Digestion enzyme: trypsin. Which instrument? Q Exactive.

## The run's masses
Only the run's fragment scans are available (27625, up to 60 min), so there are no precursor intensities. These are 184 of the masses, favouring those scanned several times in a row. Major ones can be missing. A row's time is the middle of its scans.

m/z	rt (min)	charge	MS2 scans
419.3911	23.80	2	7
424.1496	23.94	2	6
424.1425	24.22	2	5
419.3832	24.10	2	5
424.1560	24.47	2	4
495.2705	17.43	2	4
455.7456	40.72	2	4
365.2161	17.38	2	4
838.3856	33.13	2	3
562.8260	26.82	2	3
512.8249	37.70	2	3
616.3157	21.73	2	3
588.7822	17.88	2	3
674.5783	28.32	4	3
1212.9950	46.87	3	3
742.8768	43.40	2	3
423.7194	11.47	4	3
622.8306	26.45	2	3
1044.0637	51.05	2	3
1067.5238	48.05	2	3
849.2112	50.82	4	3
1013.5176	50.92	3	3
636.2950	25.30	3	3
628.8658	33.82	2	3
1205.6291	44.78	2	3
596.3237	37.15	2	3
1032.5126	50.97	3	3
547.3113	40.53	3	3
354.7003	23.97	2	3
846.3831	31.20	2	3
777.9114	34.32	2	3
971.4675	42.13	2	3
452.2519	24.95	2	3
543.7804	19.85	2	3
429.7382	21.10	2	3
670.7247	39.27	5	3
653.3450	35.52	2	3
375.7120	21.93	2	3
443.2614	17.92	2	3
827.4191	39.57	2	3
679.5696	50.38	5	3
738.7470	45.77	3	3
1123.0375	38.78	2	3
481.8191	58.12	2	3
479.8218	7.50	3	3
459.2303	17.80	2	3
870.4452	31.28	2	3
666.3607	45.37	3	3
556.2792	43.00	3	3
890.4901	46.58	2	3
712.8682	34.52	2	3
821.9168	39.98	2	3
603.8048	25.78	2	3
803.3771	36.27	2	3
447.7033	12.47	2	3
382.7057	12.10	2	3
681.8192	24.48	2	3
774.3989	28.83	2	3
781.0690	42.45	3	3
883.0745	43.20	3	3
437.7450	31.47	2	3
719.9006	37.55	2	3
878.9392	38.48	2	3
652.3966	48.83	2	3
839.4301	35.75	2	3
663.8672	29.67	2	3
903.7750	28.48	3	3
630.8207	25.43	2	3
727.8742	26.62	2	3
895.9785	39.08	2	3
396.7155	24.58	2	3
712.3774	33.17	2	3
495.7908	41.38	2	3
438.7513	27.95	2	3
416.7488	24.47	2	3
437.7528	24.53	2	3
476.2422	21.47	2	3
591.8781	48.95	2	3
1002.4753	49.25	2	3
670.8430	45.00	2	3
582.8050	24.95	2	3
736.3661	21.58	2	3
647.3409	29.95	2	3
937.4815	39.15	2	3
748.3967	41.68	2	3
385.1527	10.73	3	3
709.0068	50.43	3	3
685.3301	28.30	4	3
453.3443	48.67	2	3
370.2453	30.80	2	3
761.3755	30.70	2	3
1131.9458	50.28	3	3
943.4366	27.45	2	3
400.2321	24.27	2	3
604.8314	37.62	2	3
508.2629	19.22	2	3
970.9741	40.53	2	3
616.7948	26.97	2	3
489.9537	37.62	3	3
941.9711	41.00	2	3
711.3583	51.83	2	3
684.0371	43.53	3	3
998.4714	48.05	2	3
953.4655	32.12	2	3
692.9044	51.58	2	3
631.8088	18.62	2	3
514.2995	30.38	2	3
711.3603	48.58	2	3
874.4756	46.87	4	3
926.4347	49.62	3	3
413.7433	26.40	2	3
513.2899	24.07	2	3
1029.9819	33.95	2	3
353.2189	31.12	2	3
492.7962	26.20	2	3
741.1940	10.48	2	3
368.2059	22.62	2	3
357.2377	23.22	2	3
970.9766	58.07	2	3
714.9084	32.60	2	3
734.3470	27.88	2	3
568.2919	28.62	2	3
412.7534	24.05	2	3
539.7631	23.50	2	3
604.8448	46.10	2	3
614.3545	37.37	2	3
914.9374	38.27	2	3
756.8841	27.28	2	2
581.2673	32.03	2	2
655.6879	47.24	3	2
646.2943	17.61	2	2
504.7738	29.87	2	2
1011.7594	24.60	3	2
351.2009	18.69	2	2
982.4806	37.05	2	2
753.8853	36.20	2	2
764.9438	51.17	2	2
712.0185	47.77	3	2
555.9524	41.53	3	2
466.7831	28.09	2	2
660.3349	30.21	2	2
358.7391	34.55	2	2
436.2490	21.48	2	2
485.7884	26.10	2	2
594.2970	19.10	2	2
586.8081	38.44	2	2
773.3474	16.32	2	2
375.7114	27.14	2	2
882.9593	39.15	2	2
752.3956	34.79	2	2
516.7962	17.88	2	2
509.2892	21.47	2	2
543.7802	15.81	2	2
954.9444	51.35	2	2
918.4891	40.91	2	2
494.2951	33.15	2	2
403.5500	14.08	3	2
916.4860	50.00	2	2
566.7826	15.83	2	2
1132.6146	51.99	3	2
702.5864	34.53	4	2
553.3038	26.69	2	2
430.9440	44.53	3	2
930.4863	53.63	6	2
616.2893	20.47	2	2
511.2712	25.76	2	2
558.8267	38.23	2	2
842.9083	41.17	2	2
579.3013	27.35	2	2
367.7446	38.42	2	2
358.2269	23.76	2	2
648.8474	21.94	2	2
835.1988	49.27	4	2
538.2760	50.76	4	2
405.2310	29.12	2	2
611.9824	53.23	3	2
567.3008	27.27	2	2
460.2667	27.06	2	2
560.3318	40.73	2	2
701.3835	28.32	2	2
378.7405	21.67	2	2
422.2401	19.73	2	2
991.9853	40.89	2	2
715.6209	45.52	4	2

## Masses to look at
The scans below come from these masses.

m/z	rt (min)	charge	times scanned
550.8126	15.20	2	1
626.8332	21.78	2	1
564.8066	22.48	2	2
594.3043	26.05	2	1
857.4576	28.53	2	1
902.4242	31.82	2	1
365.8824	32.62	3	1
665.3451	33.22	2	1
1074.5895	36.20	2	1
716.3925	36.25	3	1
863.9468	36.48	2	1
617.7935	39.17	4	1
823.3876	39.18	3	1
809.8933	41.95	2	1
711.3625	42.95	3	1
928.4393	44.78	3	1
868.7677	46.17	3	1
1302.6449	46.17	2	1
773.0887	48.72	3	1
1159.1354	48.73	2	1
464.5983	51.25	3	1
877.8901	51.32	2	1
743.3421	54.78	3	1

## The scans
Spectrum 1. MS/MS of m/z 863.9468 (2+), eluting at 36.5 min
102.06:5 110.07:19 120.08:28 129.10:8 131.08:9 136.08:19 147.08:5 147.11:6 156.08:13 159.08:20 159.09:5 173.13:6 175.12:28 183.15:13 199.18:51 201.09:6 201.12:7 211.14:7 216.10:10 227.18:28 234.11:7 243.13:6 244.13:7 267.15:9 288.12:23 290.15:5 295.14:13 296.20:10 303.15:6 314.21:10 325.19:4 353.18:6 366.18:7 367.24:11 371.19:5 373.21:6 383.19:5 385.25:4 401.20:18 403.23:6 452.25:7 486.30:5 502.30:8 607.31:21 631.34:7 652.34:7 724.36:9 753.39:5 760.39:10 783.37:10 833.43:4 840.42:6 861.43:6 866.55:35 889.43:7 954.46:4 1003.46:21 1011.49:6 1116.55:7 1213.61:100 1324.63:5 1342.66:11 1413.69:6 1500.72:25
Marked peaks: 1213.61 (y_10) | 199.18 (a_2) | 175.12 (y_1) | 227.18 (b_2) | 1500.72 (y_13) | 288.12 (internal SAE) | 607.31 (y_10^2) | 159.08 (internal SA) | 401.20 (internal ISAE) | 183.15 (internal PI-CO) | 367.24 (b_4-H2O) | 1342.66 (y_11) | 296.20 (b_3-H2O) | 314.21 (b_3) | 760.39 (y_6) | 131.08 (internal SA-CO) | 502.30 (y_4) | 889.43 (y_7) | 631.34 (y_5) | 1116.55 (y_9) | 201.12 (internal IS) | 211.14 (internal PI) | 1413.69 (y_12) | 173.13 (internal IS-CO) | 403.23 (y_3) | 201.09 (internal AE) | 290.15 (y_2) | 102.06 (immonium E) | 1324.63 (y_11-H2O) | 325.19 (internal PIN) | 385.25 (b_4)
Candidates:
1) LISAEPINEEEVLDR [50%]
2) LISAEPLNEEEVLDR [50%]
Mass alone cannot separate the I and L versions.

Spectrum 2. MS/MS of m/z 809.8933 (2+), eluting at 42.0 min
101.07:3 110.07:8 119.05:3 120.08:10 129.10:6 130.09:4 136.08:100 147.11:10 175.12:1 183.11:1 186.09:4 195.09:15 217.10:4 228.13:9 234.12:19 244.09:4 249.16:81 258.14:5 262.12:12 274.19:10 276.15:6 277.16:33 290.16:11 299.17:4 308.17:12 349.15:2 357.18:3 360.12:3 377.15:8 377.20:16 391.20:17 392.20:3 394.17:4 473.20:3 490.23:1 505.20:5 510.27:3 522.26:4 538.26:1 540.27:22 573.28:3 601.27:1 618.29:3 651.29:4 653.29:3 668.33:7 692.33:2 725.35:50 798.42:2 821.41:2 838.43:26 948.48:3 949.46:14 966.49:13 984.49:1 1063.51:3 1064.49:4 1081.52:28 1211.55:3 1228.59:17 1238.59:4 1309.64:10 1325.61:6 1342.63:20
Marked peaks: 136.08 (immonium Y) | 249.16 (a_2) | 725.35 (y_6) | 277.16 (b_2) | 1081.52 (y_9) | 838.43 (y_7) | 540.27 (y_4) | 1342.63 (y_11) | 234.12 (internal NF-CO) | 391.20 (b_3) | 1228.59 (y_10) | 377.20 (y_3) | 949.46 (y_8-NH3) | 966.49 (y_8) | 262.12 (internal NF) | 147.11 (y_1) | 120.08 (immonium F) | 228.13 (internal LN) | 377.15 (internal NFD) | 668.33 (y_5) | 1325.61 (b_11-H2O) | 129.10 (y_1-H2O) | 276.15 (y_2) | 258.14 (y_2-H2O) | 505.20 (internal NFDQ) | 244.09 (internal DQ) | 130.09 (y_1-NH3) | 1064.49 (y_9-NH3) | 522.26 (y_4-H2O) | 186.09 (internal GQ) | 299.17 (internal QLG) | 651.29 (y_5-NH3) | 948.48 (y_8-H2O) | 101.07 (immonium Q) | 1063.51 (y_9-H2O) | 510.27 (a_4) | 357.18 (internal DQL) | 1211.55 (y_10-NH3) | 653.29 (b_5) | 349.15 (internal GQY) | 821.41 (y_7-NH3) | 538.26 (b_4) | 490.23 (internal LNFD)
Candidates:
1) YLNFDQLGQYTEK [99%]

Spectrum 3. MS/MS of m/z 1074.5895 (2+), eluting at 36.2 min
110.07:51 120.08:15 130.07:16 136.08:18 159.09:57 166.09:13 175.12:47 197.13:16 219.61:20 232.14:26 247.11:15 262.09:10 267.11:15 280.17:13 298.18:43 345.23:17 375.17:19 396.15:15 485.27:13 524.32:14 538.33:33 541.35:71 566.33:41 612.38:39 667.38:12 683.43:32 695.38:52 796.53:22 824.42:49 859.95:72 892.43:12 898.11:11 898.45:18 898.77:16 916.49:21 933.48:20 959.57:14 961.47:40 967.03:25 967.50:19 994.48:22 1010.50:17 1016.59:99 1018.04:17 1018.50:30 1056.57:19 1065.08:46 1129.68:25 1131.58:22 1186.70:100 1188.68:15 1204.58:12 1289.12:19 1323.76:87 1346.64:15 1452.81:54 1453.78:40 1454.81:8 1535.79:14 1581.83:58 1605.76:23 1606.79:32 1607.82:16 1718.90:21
Marked peaks: 1186.70 (y_12) | 1016.59 (y_10) | 1323.76 (y_13) | 859.95 (y_16^2) | 541.35 (y_5) | 1581.83 (y_15) | 1452.81 (y_14) | 695.38 (b_6) | 110.07 (immonium H) | 824.42 (b_7) | 175.12 (y_1) | 1065.08 (prec-H2O^2) | 298.18 (b_3-H2O) | 566.33 (b_5) | 961.47 (b_8) | 612.38 (y_6) | 538.33 (a_5) | 683.43 (y_7) | 1018.50 (b_9) | 232.14 (y_2) | 1129.68 (y_11) | 967.03 (y_18^2) | 1131.58 (b_10) | 1718.90 (y_16) | 916.49 (y_17^2) | 933.48 (a_8) | 136.08 (immonium Y) | 345.23 (y_3) | 197.13 (b_2-H2O) | 267.11 (internal HE) | 396.15 (internal HEE) | 959.57 (y_9) | 524.32 (y_5-NH3) | 1535.79 (b_14) | 667.38 (a_6)
Candidates:
1) LTTLHEEHGIGYLAAPVLGR as its M+1 isotope [99%]

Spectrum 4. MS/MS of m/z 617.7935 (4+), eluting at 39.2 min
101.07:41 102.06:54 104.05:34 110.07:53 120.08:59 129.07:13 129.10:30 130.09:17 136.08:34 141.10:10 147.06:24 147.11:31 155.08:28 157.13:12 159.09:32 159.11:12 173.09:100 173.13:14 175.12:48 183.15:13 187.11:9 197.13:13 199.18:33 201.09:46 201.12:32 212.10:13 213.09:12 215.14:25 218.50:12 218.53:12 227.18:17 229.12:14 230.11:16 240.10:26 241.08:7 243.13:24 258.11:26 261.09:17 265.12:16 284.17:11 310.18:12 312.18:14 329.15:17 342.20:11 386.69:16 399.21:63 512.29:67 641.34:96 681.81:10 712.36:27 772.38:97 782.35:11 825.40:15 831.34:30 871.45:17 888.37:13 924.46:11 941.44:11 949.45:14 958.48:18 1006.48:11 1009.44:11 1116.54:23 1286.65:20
Marked peaks: 173.09 (a_2) | 772.38 (y_6) | 641.34 (y_5) | 512.29 (y_4) | 399.21 (y_3) | 102.06 (immonium E) | 110.07 (immonium H) | 175.12 (y_1) | 201.09 (b_2) | 101.07 (immonium Q) | 104.05 (immonium M) | 159.09 (immonium W) | 201.12 (internal IS) | 712.36 (y_13^2) | 258.11 (internal EQ) | 240.10 (internal EQ-H2O) | 215.14 (internal EL-CO) | 243.13 (internal EL) | 1116.54 (y_10) | 1286.65 (y_12) | 958.48 (y_8) | 261.09 (internal ME) | 871.45 (y_7) | 329.15 (b_3) | 230.11 (internal EQ-CO) | 386.69 (y_6^2) | 949.45 (y_16^2) | 173.13 (internal IS-CO) | 312.18 (y_2) | 159.11 (internal SV-CO) | 941.44 (y_8-NH3) | 187.11 (internal SV)
Candidates:
1) AEQELC[+71.0371]NWHGLGTSVMEISHR [99%]

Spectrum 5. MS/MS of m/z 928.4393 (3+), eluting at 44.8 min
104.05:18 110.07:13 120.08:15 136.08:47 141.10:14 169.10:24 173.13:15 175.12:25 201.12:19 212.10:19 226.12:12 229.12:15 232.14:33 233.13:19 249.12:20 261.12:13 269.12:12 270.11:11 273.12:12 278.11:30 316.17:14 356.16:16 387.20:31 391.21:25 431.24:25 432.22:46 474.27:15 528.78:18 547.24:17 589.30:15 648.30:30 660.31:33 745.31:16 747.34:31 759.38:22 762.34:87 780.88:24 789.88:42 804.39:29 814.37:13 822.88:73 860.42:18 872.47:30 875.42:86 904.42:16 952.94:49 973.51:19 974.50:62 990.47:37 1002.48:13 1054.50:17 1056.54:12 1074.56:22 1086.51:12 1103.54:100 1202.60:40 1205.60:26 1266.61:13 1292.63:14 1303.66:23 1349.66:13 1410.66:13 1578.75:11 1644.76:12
Marked peaks: 822.88 (y_16^2) | 952.94 (y_18^2) | 136.08 (immonium Y) | 660.31 (y_7) | 387.20 (internal PAFA) | 747.34 (y_8) | 278.11 (b_2) | 175.12 (y_1) | 431.24 (y_4) | 104.05 (immonium M) | 860.42 (y_9) | 1054.50 (y_11) | 904.42 (y_17^2) | 120.08 (immonium F) | 316.17 (internal PAF) | 110.07 (immonium H) | 1002.48 (y_19^2) | 814.37 (y_16-NH3^2) | 1644.76 (y_16)
Candidates:
1) YNNPAFAVPYPTMNFGHISGGDAANR as its M+2 isotope [90%]

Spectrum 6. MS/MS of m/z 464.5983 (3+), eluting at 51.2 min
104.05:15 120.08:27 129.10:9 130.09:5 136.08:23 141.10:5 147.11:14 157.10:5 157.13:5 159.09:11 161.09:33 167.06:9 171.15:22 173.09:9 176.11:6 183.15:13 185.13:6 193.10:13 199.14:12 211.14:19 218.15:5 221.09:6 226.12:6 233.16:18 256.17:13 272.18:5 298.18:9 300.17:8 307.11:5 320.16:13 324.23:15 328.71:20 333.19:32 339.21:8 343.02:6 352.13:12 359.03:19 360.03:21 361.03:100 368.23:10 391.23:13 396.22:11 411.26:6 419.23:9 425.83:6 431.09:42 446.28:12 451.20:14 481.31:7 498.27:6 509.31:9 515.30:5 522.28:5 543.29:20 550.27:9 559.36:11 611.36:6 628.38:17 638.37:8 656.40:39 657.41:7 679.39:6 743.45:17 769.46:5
Marked peaks: 333.19 (y_2) | 136.08 (immonium Y) | 171.15 (a_2) | 328.71 (y_5^2) | 743.45 (y_6) | 104.05 (immonium M) | 324.23 (internal PLL) | 451.20 (internal VGYM) | 147.11 (y_1) | 320.16 (internal VGY) | 391.23 (a_4) | 256.17 (b_3) | 446.28 (y_3) | 352.13 (internal GYM) | 199.14 (b_2) | 159.09 (immonium W) | 559.36 (y_4) | 129.10 (y_1-H2O) | 550.27 (b_5) | 419.23 (b_4) | 411.26 (internal SPLL) | 130.09 (y_1-NH3) | 522.28 (a_5)
Candidates:
1) VVGYMVSPLLWK [99%]

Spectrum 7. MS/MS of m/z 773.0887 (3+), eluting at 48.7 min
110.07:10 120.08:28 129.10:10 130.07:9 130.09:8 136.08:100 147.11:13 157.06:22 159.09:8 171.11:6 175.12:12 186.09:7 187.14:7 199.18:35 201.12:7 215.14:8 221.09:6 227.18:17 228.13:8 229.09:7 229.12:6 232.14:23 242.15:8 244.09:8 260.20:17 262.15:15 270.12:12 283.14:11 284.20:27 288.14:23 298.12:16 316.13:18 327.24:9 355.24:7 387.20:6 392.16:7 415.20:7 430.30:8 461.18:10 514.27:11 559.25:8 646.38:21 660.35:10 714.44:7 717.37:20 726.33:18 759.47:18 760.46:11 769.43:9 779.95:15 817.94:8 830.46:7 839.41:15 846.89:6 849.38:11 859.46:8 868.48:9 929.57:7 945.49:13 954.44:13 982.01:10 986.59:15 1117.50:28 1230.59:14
Marked peaks: 136.08 (immonium Y) | 199.18 (a_2) | 284.20 (b_3) | 646.38 (y_6) | 759.47 (y_7) | 260.20 (y_2) | 227.18 (b_2) | 986.59 (y_10) | 147.11 (y_1) | 514.27 (internal PPGYV) | 129.10 (y_1-H2O) | 982.01 (y_19^2) | 327.24 (a_4) | 769.43 (b_8) | 430.30 (y_4) | 130.09 (y_1-NH3) | 242.15 (internal IGA) | 228.13 (internal GGL) | 415.20 (internal PPGY) | 929.57 (y_9) | 355.24 (b_4)
Candidates:
1) LIGAPPGYVGYDQGGLLTDAVLK [50%]
2) LIGAPPGYVGYDQGGLLTDAVIK [50%]
Mass alone cannot separate the I and L versions.
Probably mixed in: EWYFANNYIYDLGHNADGR, 3+, precursor 773.35. Ions: 175.12 (y_1) | 232.14 (y_2) | 316.13 (b_2) | 726.33 (y_7) | 839.41 (y_8) | 954.44 (y_9) | 1117.50 (y_10) | 1230.59 (y_11)

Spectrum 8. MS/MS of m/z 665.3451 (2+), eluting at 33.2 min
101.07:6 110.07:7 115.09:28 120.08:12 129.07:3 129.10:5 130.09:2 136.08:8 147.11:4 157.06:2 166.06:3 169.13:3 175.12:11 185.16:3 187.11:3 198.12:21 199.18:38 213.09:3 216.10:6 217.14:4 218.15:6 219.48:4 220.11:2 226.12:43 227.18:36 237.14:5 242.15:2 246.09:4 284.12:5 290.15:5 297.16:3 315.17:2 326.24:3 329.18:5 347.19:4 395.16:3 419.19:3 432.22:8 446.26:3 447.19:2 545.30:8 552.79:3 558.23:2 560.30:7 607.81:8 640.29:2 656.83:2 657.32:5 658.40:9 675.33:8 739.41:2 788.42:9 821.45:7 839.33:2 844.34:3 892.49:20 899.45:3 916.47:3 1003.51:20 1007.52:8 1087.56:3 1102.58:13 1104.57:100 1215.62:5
Marked peaks: 1104.57 (y_10) | 226.12 (b_2) | 199.18 (internal LL-CO) | 227.18 (internal LL) | 198.12 (a_2) | 892.49 (y_8) | 175.12 (y_1) | 432.22 (y_4) | 1007.52 (y_9) | 545.30 (y_5) | 136.08 (immonium Y) | 607.81 (y_11-H2O^2) | 821.45 (y_7) | 101.07 (immonium Q) | 284.12 (internal PDA) | 129.07 (internal GA) | 213.09 (internal PD) | 552.79 (y_10^2) | 447.19 (internal PDAY) | 242.15 (internal LGA) | 656.83 (prec-NH3^2)
Candidates:
1) PQPDAYLLGAER [99%]

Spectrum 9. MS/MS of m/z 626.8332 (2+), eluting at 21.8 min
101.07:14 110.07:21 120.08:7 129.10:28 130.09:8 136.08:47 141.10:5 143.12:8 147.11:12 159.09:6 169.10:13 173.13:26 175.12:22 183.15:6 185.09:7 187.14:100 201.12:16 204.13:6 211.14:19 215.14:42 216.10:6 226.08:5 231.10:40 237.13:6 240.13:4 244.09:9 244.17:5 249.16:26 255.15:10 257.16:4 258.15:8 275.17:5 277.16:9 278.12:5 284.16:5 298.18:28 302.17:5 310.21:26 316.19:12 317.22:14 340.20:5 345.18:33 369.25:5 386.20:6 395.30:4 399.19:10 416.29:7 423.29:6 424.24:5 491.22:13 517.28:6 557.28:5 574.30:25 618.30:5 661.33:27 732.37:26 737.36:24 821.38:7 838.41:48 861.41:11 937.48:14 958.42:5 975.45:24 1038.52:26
Marked peaks: 187.14 (a_2) | 838.41 (y_7) | 136.08 (immonium Y) | 215.14 (b_2) | 298.18 (b_3-H2O) | 129.10 (y_1-H2O) | 173.13 (internal TV-CO) | 1038.52 (y_9) | 574.30 (y_5) | 737.36 (y_6) | 201.12 (internal TV) | 101.07 (immonium Q) | 937.48 (y_8) | 316.19 (b_3) | 147.11 (y_1) | 130.09 (y_1-NH3) | 258.15 (y_2-NH3) | 821.38 (y_7-NH3) | 386.20 (y_3-NH3) | 517.28 (y_4) | 302.17 (internal TVT) | 275.17 (y_2) | 284.16 (internal TVT-H2O) | 257.16 (y_2-H2O)
Candidates:
1) TLTVTYGNQQK [99%]
Probably mixed in: LYNEAGISNDR, 2+, precursor 626.30. Ions: 175.12 (y_1) | 277.16 (b_2) | 491.22 (y_4) | 661.33 (y_6) | 732.37 (y_7) | 861.41 (y_8) | 975.45 (y_9)

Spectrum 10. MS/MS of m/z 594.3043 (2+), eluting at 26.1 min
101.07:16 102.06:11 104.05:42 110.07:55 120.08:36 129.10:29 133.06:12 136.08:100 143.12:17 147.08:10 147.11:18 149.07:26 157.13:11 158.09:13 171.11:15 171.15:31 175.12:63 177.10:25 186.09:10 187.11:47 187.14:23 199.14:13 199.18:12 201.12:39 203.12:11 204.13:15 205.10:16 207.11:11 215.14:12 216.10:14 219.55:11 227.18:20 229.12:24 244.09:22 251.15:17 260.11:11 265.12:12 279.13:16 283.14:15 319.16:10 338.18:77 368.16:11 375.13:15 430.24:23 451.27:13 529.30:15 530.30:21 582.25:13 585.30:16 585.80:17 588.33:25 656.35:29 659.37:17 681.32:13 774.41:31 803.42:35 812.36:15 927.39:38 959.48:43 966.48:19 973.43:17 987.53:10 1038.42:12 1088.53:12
Marked peaks: 136.08 (immonium Y) | 338.18 (y_2) | 175.12 (y_1) | 110.07 (immonium H) | 959.48 (y_7) | 201.12 (a_2) | 774.41 (y_5) | 588.33 (y_4) | 229.12 (b_2) | 101.07 (immonium Q) | 585.30 (prec-H2O^2) | 158.09 (y_1-NH3) | 451.27 (y_3) | 1088.53 (y_8) | 102.06 (immonium E)
Candidates:
1) VEGQWHIYR [99%]

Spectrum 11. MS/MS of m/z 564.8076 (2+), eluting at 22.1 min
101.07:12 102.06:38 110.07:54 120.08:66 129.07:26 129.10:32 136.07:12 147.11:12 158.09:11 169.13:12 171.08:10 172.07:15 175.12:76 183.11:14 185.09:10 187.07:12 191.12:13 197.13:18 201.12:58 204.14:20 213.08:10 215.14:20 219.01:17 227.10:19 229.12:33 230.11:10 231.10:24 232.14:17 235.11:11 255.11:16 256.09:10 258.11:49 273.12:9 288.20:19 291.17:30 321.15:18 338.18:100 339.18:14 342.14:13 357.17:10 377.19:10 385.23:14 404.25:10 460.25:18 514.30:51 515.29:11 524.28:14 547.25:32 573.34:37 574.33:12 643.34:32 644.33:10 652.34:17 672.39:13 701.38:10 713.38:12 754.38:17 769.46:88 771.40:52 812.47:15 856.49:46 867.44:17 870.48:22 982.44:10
Marked peaks: 769.46 (y_7) | 175.12 (y_1) | 856.49 (y_8) | 102.06 (immonium E) | 573.34 (y_5) | 460.25 (y_4) | 652.34 (b_7-NH3) | 232.14 (y_2) | 255.11 (b_3-H2O) | 172.07 (b_2) | 385.23 (y_7^2) | 342.14 (b_4-H2O) | 158.09 (y_1-NH3) | 256.09 (b_3-NH3) | 273.12 (b_3)
Candidates:
1) NGTSPVLVEGR [99%]

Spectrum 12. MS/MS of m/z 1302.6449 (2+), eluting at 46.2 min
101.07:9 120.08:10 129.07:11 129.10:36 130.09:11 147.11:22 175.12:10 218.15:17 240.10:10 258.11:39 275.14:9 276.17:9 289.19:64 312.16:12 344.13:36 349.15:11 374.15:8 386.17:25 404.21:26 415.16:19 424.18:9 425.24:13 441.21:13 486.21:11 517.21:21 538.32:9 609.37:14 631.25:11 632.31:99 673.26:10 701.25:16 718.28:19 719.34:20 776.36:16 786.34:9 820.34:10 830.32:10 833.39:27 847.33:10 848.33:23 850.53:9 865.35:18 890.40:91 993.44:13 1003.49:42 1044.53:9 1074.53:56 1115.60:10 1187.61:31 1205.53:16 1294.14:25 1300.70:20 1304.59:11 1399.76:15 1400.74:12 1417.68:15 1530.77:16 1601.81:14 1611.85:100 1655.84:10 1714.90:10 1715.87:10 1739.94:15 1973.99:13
Marked peaks: 1611.85 (y_17) | 632.31 (y_6) | 890.40 (y_10) | 289.19 (y_3) | 1074.53 (y_12) | 1003.49 (y_11) | 258.11 (b_3) | 129.10 (y_1-H2O) | 344.13 (internal PMD) | 1187.61 (y_13) | 833.39 (y_9) | 404.21 (y_4) | 1294.14 (prec-NH3^2) | 386.17 (b_4) | 848.33 (b_8-NH3) | 147.11 (y_1) | 517.21 (b_5) | 1300.70 (y_14) | 719.34 (y_7) | 415.16 (internal PMDA) | 718.28 (b_7) | 865.35 (b_8) | 218.15 (y_2) | 701.25 (b_7-NH3) | 776.36 (y_8) | 1530.77 (b_14) | 1205.53 (b_11) | 1399.76 (y_15) | 1739.94 (y_18) | 1417.68 (b_13) | 1601.81 (b_15) | 609.37 (internal PDVIIA) | 425.24 (internal PDVI) | 993.44 (b_9) | 312.16 (internal PDV) | 129.07 (b_2) | 631.25 (b_6) | 1304.59 (b_12) | 486.21 (internal PMDAA) | 130.09 (y_1-NH3) | 349.15 (internal NSF) | 1714.90 (b_16) | 240.10 (b_3-H2O) | 847.33 (b_8-H2O) | 120.08 (immonium F) | 276.17 (internal FK) | 1044.53 (y_21^2) | 538.32 (internal PDVII) | 101.07 (a_2) | 374.15 (internal QMN)
Candidates:
1) GAEQMNSFKPDVIIALGGGSPMDAAK [99%]

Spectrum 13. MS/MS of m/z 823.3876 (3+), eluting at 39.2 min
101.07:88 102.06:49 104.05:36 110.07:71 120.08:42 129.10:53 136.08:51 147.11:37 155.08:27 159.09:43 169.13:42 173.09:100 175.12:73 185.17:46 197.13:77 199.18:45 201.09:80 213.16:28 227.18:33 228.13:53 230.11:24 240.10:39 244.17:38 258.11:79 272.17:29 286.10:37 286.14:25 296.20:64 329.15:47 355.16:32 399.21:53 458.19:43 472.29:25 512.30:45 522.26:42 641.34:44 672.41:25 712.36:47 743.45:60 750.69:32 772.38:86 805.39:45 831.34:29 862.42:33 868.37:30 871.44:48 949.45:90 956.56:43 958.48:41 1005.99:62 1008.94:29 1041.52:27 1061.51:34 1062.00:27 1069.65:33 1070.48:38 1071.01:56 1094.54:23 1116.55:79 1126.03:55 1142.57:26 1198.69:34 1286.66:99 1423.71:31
The same neutral mass as scan 4, at another charge and at about the same time. Shared peaks include scan 4's y_5, y_6, y_7, y_8, y_10, y_12, y_13^2 and y_16^2.
Marked peaks: 173.09 (a_2) | 1286.66 (y_12) | 949.45 (y_16^2) | 101.07 (immonium Q) | 772.38 (y_6) | 201.09 (b_2) | 1116.55 (y_10) | 258.11 (internal EQ) | 175.12 (y_1) | 110.07 (immonium H) | 1005.99 (y_17^2) | 1126.03 (y_19-NH3^2) | 228.13 (internal GLG) | 399.21 (y_3) | 102.06 (immonium E) | 871.44 (y_7) | 712.36 (y_13^2) | 329.15 (b_3) | 512.30 (y_4) | 805.39 (y_14^2) | 641.34 (y_5) | 458.19 (b_4) | 159.09 (immonium W) | 958.48 (y_8) | 240.10 (internal EQ-H2O) | 1070.48 (b_19-NH3^2) | 104.05 (immonium M) | 1061.51 (y_18-H2O^2) | 862.42 (y_15^2) | 1423.71 (y_13) | 1041.52 (y_9-H2O) | 1062.00 (y_18-NH3^2) | 230.11 (internal EQ-CO)
Candidates:
1) AEQELC[+71.0371]NWHGLGTSVMEISHR [99%]

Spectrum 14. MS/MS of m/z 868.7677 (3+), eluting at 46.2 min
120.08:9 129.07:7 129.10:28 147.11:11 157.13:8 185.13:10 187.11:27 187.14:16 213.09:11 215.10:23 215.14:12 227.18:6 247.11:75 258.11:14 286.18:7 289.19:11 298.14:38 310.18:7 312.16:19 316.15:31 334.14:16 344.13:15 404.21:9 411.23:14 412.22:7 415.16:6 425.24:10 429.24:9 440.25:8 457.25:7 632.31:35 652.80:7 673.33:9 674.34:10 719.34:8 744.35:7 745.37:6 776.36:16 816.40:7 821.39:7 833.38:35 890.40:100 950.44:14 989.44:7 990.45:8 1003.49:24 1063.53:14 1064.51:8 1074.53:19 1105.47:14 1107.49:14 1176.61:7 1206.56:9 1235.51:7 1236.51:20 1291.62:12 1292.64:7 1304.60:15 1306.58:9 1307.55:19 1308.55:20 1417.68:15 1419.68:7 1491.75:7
Same neutral mass as scan 12, in a different charge state and at about the same time. Shared peaks include scan 12's y_4, y_6, y_7, y_8, y_9, y_10, y_11 and y_12.
Marked peaks: 890.40 (y_10) | 833.38 (y_9) | 632.31 (y_6) | 129.10 (y_1-H2O) | 1003.49 (y_11) | 1074.53 (y_12) | 312.16 (internal PDV) | 776.36 (y_8) | 1417.68 (b_13) | 1304.60 (b_12) | 344.13 (internal PMD) | 258.11 (b_3) | 289.19 (y_3) | 147.11 (y_1) | 425.24 (internal PDVI) | 404.21 (y_4) | 120.08 (immonium F) | 440.25 (internal KPDV) | 719.34 (y_7) | 652.80 (b_12^2) | 129.07 (b_2) | 415.16 (internal PMDA)
Candidates:
1) GAEQMNSFKPDVIIALGGGSPMDAAK [99%]
Probably mixed in: DVTLAMDC[+71.0371]AASEFYK, 2+, precursor 867.89. Ions: 215.10 (b_2) | 310.18 (y_2) | 316.15 (b_3) | 429.24 (b_4) | 457.25 (y_3) | 989.44 (y_8) | 1235.51 (y_10)

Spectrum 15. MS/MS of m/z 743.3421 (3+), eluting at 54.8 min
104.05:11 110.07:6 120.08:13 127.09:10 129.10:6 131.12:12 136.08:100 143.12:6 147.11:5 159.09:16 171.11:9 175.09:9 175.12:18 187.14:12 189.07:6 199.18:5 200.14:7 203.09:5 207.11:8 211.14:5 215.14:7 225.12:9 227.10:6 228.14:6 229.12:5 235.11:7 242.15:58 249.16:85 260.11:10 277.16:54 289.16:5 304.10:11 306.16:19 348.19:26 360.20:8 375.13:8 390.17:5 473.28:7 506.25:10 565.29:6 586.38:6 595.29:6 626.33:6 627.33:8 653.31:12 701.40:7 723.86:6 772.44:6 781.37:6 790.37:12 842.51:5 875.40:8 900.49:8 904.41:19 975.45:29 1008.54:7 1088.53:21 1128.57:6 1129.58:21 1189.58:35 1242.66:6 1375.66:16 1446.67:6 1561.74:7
Marked peaks: 136.08 (immonium Y) | 249.16 (a_2) | 277.16 (b_2) | 1189.58 (y_10) | 975.45 (y_8) | 348.19 (b_3) | 1088.53 (y_9) | 904.41 (y_7) | 306.16 (y_2) | 175.12 (y_1) | 1375.66 (y_11) | 159.09 (immonium W) | 120.08 (immonium F) | 653.31 (y_5) | 790.37 (y_6) | 187.14 (internal TL-CO) | 304.10 (internal GMD) | 104.05 (immonium M) | 260.11 (internal AMG) | 506.25 (y_4) | 175.09 (internal AM-CO) | 207.11 (internal YA-CO) | 875.40 (y_15^2) | 375.13 (internal GMDA) | 235.11 (internal YA) | 215.14 (internal TL) | 1561.74 (y_13) | 595.29 (y_10^2) | 189.07 (internal MG) | 110.07 (immonium H) | 1446.67 (y_12) | 781.37 (y_13^2) | 723.86 (y_12^2) | 203.09 (internal AM)
Candidates:
1) LYAMGMDAWTLANHFAEMR [99%]

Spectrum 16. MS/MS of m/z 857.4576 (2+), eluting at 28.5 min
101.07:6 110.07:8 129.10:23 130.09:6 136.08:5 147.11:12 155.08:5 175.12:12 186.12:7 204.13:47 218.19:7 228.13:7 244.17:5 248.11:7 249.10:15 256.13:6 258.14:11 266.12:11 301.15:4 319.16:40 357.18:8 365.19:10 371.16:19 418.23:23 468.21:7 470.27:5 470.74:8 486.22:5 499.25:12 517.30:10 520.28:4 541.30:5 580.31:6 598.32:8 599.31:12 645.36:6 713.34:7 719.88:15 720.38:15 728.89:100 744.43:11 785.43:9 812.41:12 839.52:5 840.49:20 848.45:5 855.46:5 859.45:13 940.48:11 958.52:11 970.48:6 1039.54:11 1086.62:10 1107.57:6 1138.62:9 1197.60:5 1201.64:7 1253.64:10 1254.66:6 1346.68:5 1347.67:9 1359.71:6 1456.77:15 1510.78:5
Marked peaks: 728.89 (y_14^2) | 204.13 (y_2) | 319.16 (y_3) | 418.23 (y_4) | 129.10 (y_1-H2O) | 371.16 (internal PGTD) | 720.38 (y_14-H2O^2+i) | 719.88 (y_14-H2O^2) | 1456.77 (y_14) | 859.45 (y_8) | 599.31 (b_12^2) | 147.11 (y_1) | 499.25 (internal PGTDK) | 258.14 (b_3) | 744.43 (y_7) | 958.52 (y_9) | 1086.62 (y_10) | 517.30 (y_5) | 785.43 (y_15^2) | 598.32 (internal PGTDKV) | 228.13 (internal VQ) | 186.12 (y_2-H2O) | 1201.64 (y_11) | 130.09 (y_1-NH3) | 645.36 (y_6) | 970.48 (b_10) | 101.07 (immonium Q) | 1359.71 (y_13) | 256.13 (internal PGT) | 848.45 (prec-H2O^2) | 1197.60 (b_12) | 155.08 (internal PG) | 1510.78 (b_15) | 855.46 (b_9) | 301.15 (y_3-H2O)
Candidates:
1) SGLPGTDKVDVQVVDGK [99%]

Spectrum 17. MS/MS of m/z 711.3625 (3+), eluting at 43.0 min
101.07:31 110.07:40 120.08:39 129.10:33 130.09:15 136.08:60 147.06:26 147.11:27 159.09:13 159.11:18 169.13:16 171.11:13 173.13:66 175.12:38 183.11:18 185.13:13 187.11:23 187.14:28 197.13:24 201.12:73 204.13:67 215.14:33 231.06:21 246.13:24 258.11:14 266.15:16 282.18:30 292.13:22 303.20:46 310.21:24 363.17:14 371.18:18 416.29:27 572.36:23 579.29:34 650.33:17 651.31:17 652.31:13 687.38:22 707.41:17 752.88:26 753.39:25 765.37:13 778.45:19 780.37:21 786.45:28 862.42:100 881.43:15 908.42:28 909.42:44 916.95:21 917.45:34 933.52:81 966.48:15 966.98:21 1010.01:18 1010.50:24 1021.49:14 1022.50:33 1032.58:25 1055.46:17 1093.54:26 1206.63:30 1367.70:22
Marked peaks: 201.12 (b_2) | 204.13 (y_2) | 173.13 (a_2) | 136.08 (immonium Y) | 303.20 (y_3) | 110.07 (immonium H) | 120.08 (immonium F) | 917.45 (y_17^2+i) | 129.10 (y_1-H2O) | 101.07 (immonium Q) | 282.18 (b_3-H2O) | 416.29 (y_4) | 147.11 (y_1) | 752.88 (y_13^2) | 187.11 (y_2-NH3) | 1367.70 (y_12) | 966.98 (y_18^2+i) | 916.95 (y_17^2) | 778.45 (y_7) | 1010.01 (y_19^2) | 183.11 (b_2-H2O) | 707.41 (y_6) | 130.09 (y_1-NH3) | 966.48 (y_18^2) | 881.43 (y_16^2) | 363.17 (internal QAY) | 258.11 (internal ADA)
Candidates:
1) LSVADAAHGQFEQAYQLVGK [99%]

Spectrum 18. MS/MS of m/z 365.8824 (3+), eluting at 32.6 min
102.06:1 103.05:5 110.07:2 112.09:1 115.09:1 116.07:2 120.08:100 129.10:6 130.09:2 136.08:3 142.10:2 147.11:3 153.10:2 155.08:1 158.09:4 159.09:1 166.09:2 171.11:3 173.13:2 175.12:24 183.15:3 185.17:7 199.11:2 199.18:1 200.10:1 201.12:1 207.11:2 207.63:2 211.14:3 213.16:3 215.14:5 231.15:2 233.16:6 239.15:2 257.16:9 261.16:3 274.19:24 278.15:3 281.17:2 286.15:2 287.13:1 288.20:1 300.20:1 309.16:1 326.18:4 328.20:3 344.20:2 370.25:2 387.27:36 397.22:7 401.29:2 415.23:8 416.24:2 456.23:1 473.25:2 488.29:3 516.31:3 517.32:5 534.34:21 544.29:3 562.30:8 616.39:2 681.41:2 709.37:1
Marked peaks: 120.08 (b_3-H2O^2) | 387.27 (y_3) | 175.12 (y_1) | 274.19 (y_2) | 534.34 (y_4) | 257.16 (b_3) | 562.30 (b_6) | 415.23 (b_5) | 397.22 (b_5-H2O) | 185.17 (internal IV-CO) | 233.16 (internal FI-CO) | 517.32 (y_4-NH3) | 158.09 (y_1-NH3) | 544.29 (b_6-H2O) | 328.20 (b_4) | 261.16 (internal FI) | 213.16 (internal IV) | 199.11 (b_5-H2O^2) | 681.41 (y_5) | 239.15 (b_3-H2O) | 370.25 (y_3-NH3) | 112.09 (immonium R-NH3) | 709.37 (b_7) | 200.10 (internal GAA) | 300.20 (a_4)
Candidates:
1) KGAASFFIVR [99%]

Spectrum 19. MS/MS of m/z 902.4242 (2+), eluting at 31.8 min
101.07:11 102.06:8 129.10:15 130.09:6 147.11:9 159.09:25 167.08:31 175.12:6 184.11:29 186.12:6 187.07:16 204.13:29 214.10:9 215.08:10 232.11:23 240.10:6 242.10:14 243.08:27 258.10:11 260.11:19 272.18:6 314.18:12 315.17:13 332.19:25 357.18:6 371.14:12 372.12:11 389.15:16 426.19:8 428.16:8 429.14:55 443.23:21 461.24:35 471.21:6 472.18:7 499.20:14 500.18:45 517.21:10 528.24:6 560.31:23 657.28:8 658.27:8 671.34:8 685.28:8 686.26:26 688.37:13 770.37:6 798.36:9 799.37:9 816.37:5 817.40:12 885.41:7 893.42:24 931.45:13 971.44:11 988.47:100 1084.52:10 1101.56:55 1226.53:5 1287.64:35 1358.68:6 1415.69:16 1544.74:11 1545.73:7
Marked peaks: 988.47 (y_9) | 1101.56 (y_10) | 429.14 (b_4-NH3) | 500.18 (b_5-NH3) | 461.24 (y_4) | 1287.64 (y_11) | 204.13 (y_2) | 243.08 (b_2-NH3) | 686.26 (b_6-NH3) | 332.19 (y_3) | 159.09 (immonium W) | 893.42 (prec-H2O^2) | 232.11 (a_2) | 560.31 (y_5) | 443.23 (y_4-H2O) | 260.11 (b_2) | 389.15 (b_3) | 1415.69 (y_13) | 187.07 (internal EG) | 129.10 (y_1-H2O) | 499.20 (b_5-H2O) | 242.10 (b_2-H2O) | 688.37 (y_6) | 315.17 (y_3-NH3) | 931.45 (y_8) | 817.40 (y_7) | 314.18 (y_3-H2O) | 371.14 (b_3-H2O) | 101.07 (a_1) | 1544.74 (y_14) | 971.44 (y_9-NH3) | 517.21 (b_5) | 1084.52 (y_10-NH3) | 799.37 (b_7-H2O+i) | 798.36 (b_7-H2O) | 147.11 (y_1) | 685.28 (b_6-H2O) | 428.16 (b_4-H2O) | 102.06 (immonium E) | 671.34 (y_6-NH3) | 357.18 (internal EQV) | 130.09 (y_1-NH3) | 1358.68 (y_12) | 186.12 (y_2-H2O) | 816.37 (b_7) | 1226.53 (b_11-H2O)
Candidates:
1) QMEGAWLGNEQVEQGK [99%]

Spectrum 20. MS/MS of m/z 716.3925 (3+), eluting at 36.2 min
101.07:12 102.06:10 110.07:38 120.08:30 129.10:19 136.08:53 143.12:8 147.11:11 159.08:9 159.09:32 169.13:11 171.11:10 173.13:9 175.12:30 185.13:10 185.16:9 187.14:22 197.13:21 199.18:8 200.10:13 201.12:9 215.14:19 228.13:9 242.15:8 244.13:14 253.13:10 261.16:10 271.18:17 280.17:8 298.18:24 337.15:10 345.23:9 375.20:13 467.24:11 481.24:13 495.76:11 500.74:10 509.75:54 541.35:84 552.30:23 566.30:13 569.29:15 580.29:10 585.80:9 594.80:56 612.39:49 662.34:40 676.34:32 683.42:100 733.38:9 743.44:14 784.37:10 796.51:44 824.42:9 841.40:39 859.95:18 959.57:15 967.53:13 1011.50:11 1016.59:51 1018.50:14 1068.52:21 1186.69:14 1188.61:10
Marked peaks: 683.42 (y_7) | 541.35 (y_5) | 594.80 (b_11^2) | 509.75 (b_9^2) | 136.08 (immonium Y) | 1016.59 (y_10) | 612.39 (y_6) | 796.51 (y_8) | 110.07 (immonium H) | 676.34 (b_12^2) | 175.12 (y_1) | 298.18 (b_3-H2O) | 187.14 (a_2) | 197.13 (b_2-H2O) | 215.14 (b_2) | 859.95 (y_16^2) | 271.18 (y_5^2) | 959.57 (y_9) | 1018.50 (b_9) | 1186.69 (y_12) | 481.24 (b_8^2) | 566.30 (b_10^2) | 185.13 (internal LA) | 171.11 (internal GI) | 102.06 (immonium E) | 1188.61 (b_11) | 500.74 (b_9-H2O^2) | 228.13 (internal GIG) | 585.80 (b_11-H2O^2) | 824.42 (b_7) | 345.23 (y_3) | 143.12 (internal GI-CO)
Candidates:
1) LTTLHEEHGIGYLAAPVLGR [99%]

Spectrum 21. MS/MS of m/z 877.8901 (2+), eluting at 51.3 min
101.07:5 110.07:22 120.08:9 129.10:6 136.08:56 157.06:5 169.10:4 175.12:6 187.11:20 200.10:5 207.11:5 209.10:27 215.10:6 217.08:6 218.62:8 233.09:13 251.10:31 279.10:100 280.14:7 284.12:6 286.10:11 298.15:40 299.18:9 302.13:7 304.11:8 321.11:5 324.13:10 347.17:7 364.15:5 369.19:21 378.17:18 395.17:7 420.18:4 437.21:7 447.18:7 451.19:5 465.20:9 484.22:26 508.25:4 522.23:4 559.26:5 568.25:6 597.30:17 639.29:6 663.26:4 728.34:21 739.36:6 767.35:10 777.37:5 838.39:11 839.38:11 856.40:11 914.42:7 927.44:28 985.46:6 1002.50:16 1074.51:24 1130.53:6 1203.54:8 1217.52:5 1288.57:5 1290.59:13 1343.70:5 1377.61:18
Marked peaks: 279.10 (b_2) | 136.08 (immonium Y) | 298.15 (y_3) | 251.10 (a_2) | 927.44 (y_9) | 209.10 (internal AH) | 484.22 (y_5) | 1074.51 (y_10) | 110.07 (immonium H) | 369.19 (y_4) | 728.34 (y_7) | 187.11 (internal VS) | 378.17 (b_3) | 1377.61 (y_13) | 597.30 (y_6) | 1290.59 (y_12) | 839.38 (y_8-NH3) | 838.39 (y_8-H2O) | 286.10 (internal SSE-H2O) | 856.40 (y_8) | 324.13 (internal DAH) | 120.08 (immonium F) | 465.20 (b_4) | 1203.54 (y_11) | 304.11 (internal SSE) | 302.13 (internal DVS) | 437.21 (internal LDAH) | 395.17 (internal DAHA) | 347.17 (internal FAQ) | 280.14 (y_3-H2O) | 447.18 (b_4-H2O) | 217.08 (internal SE) | 215.10 (internal DV) | 284.12 (internal DVS-H2O) | 451.19 (internal SSEF) | 200.10 (internal AQ) | 364.15 (internal SEF) | 101.07 (immonium Q) | 169.10 (internal VS-H2O) | 663.26 (b_6-H2O)
Candidates:
1) YDVSSEFAQMLDAHAA [99%]

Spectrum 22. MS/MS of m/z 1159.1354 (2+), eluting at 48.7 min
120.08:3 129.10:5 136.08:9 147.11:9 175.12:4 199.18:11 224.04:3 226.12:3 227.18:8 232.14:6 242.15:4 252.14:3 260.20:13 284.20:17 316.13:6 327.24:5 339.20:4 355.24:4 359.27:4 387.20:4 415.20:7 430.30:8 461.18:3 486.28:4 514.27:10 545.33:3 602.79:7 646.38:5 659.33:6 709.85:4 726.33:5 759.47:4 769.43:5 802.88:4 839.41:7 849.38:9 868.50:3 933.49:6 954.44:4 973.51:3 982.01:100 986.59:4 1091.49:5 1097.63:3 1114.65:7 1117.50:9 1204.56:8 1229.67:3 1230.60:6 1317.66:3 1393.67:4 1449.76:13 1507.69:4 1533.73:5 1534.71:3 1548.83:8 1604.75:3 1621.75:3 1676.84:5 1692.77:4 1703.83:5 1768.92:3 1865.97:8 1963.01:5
Marked peaks: 982.01 (y_19^2) | 284.20 (b_3) | 260.20 (y_2) | 1449.76 (y_14) | 199.18 (a_2) | 514.27 (internal PPGYV) | 136.08 (immonium Y) | 147.11 (y_1) | 430.30 (y_4) | 1548.83 (y_15) | 227.18 (b_2) | 1865.97 (y_18) | 415.20 (internal PPGY) | 1114.65 (y_11) | 933.49 (y_18^2) | 327.24 (a_4) | 646.38 (y_6) | 1963.01 (y_19) | 129.10 (y_1-H2O) | 769.43 (b_8) | 355.24 (b_4) | 986.59 (y_10) | 359.27 (y_3) | 242.15 (internal IGA) | 759.47 (y_7) | 339.20 (internal IGAP) | 1229.67 (y_12) | 226.12 (internal GAP) | 1768.92 (y_17) | 973.51 (y_19-NH3^2) | 1097.63 (y_11-NH3) | 868.50 (b_9) | 545.33 (y_5) | 252.14 (internal PPG)
Candidates:
1) LIGAPPGYVGYDQGGLLTDAVLK [45%]
2) LIGAPPGYVGYDQGGLLTDAVIK [45%]
Mass alone cannot separate the I and L versions.
Probably mixed in: EWYFANNYIYDLGHNADGR, 2+, precursor 1159.52. Ions: 175.12 (y_1) | 232.14 (y_2) | 316.13 (b_2) | 726.33 (y_7) | 839.41 (y_8) | 954.44 (y_9) | 1117.50 (y_10) | 1507.69 (y_13) | 1621.75 (y_14) | 1692.77 (y_15)

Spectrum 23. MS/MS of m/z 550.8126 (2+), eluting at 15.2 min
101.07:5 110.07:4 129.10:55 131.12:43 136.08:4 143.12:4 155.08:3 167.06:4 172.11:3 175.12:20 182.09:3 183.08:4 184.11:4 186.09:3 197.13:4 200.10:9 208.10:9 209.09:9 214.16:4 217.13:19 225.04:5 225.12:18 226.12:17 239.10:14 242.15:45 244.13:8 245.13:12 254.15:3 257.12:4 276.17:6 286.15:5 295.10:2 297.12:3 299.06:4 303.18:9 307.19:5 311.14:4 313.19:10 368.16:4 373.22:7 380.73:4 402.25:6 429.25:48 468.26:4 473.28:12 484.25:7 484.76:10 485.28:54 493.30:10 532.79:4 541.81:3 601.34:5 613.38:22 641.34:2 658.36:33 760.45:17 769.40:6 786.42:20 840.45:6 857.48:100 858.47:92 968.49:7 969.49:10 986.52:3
Marked peaks: 242.15 (b_2) | 658.36 (y_6) | 786.42 (y_7) | 175.12 (y_1) | 225.12 (b_2-NH3) | 473.28 (y_4) | 313.19 (b_3) | 969.49 (y_9-NH3+i) | 303.18 (y_2) | 968.49 (y_9-NH3) | 402.25 (y_3) | 769.40 (y_7-NH3) | 101.07 (immonium Q) | 601.34 (y_5) | 286.15 (y_2-NH3) | 214.16 (a_2) | 257.12 (internal AQG)
Candidates:
1) LQAQGQAVQR as its M+2 isotope [90%]

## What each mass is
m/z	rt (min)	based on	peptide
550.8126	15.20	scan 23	LQAQGQAVQR as its M+2 isotope
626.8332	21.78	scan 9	TLTVTYGNQQK
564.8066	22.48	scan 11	NGTSPVLVEGR
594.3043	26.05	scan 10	VEGQWHIYR
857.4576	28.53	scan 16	SGLPGTDKVDVQVVDGK
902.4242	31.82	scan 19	QMEGAWLGNEQVEQGK
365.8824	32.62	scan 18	KGAASFFIVR
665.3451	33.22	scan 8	PQPDAYLLGAER
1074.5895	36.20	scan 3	LTTLHEEHGIGYLAAPVLGR as its M+1 isotope
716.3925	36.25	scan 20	LTTLHEEHGIGYLAAPVLGR
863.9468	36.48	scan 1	LISAEPINEEEVLDR (I or L uncertain)
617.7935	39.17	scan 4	AEQELC[+71.0371]NWHGLGTSVMEISHR
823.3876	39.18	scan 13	AEQELC[+71.0371]NWHGLGTSVMEISHR
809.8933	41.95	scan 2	YLNFDQLGQYTEK
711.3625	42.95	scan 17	LSVADAAHGQFEQAYQLVGK
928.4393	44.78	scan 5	YNNPAFAVPYPTMNFGHISGGDAANR as its M+2 isotope
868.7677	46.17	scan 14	GAEQMNSFKPDVIIALGGGSPMDAAK
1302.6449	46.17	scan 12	GAEQMNSFKPDVIIALGGGSPMDAAK
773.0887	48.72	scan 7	LIGAPPGYVGYDQGGLLTDAVLK (I or L uncertain)
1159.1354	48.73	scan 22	LIGAPPGYVGYDQGGLLTDAVLK (I or L uncertain)
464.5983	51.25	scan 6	VVGYMVSPLLWK
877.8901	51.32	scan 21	YDVSSEFAQMLDAHAA
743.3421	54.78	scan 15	LYAMGMDAWTLANHFAEMR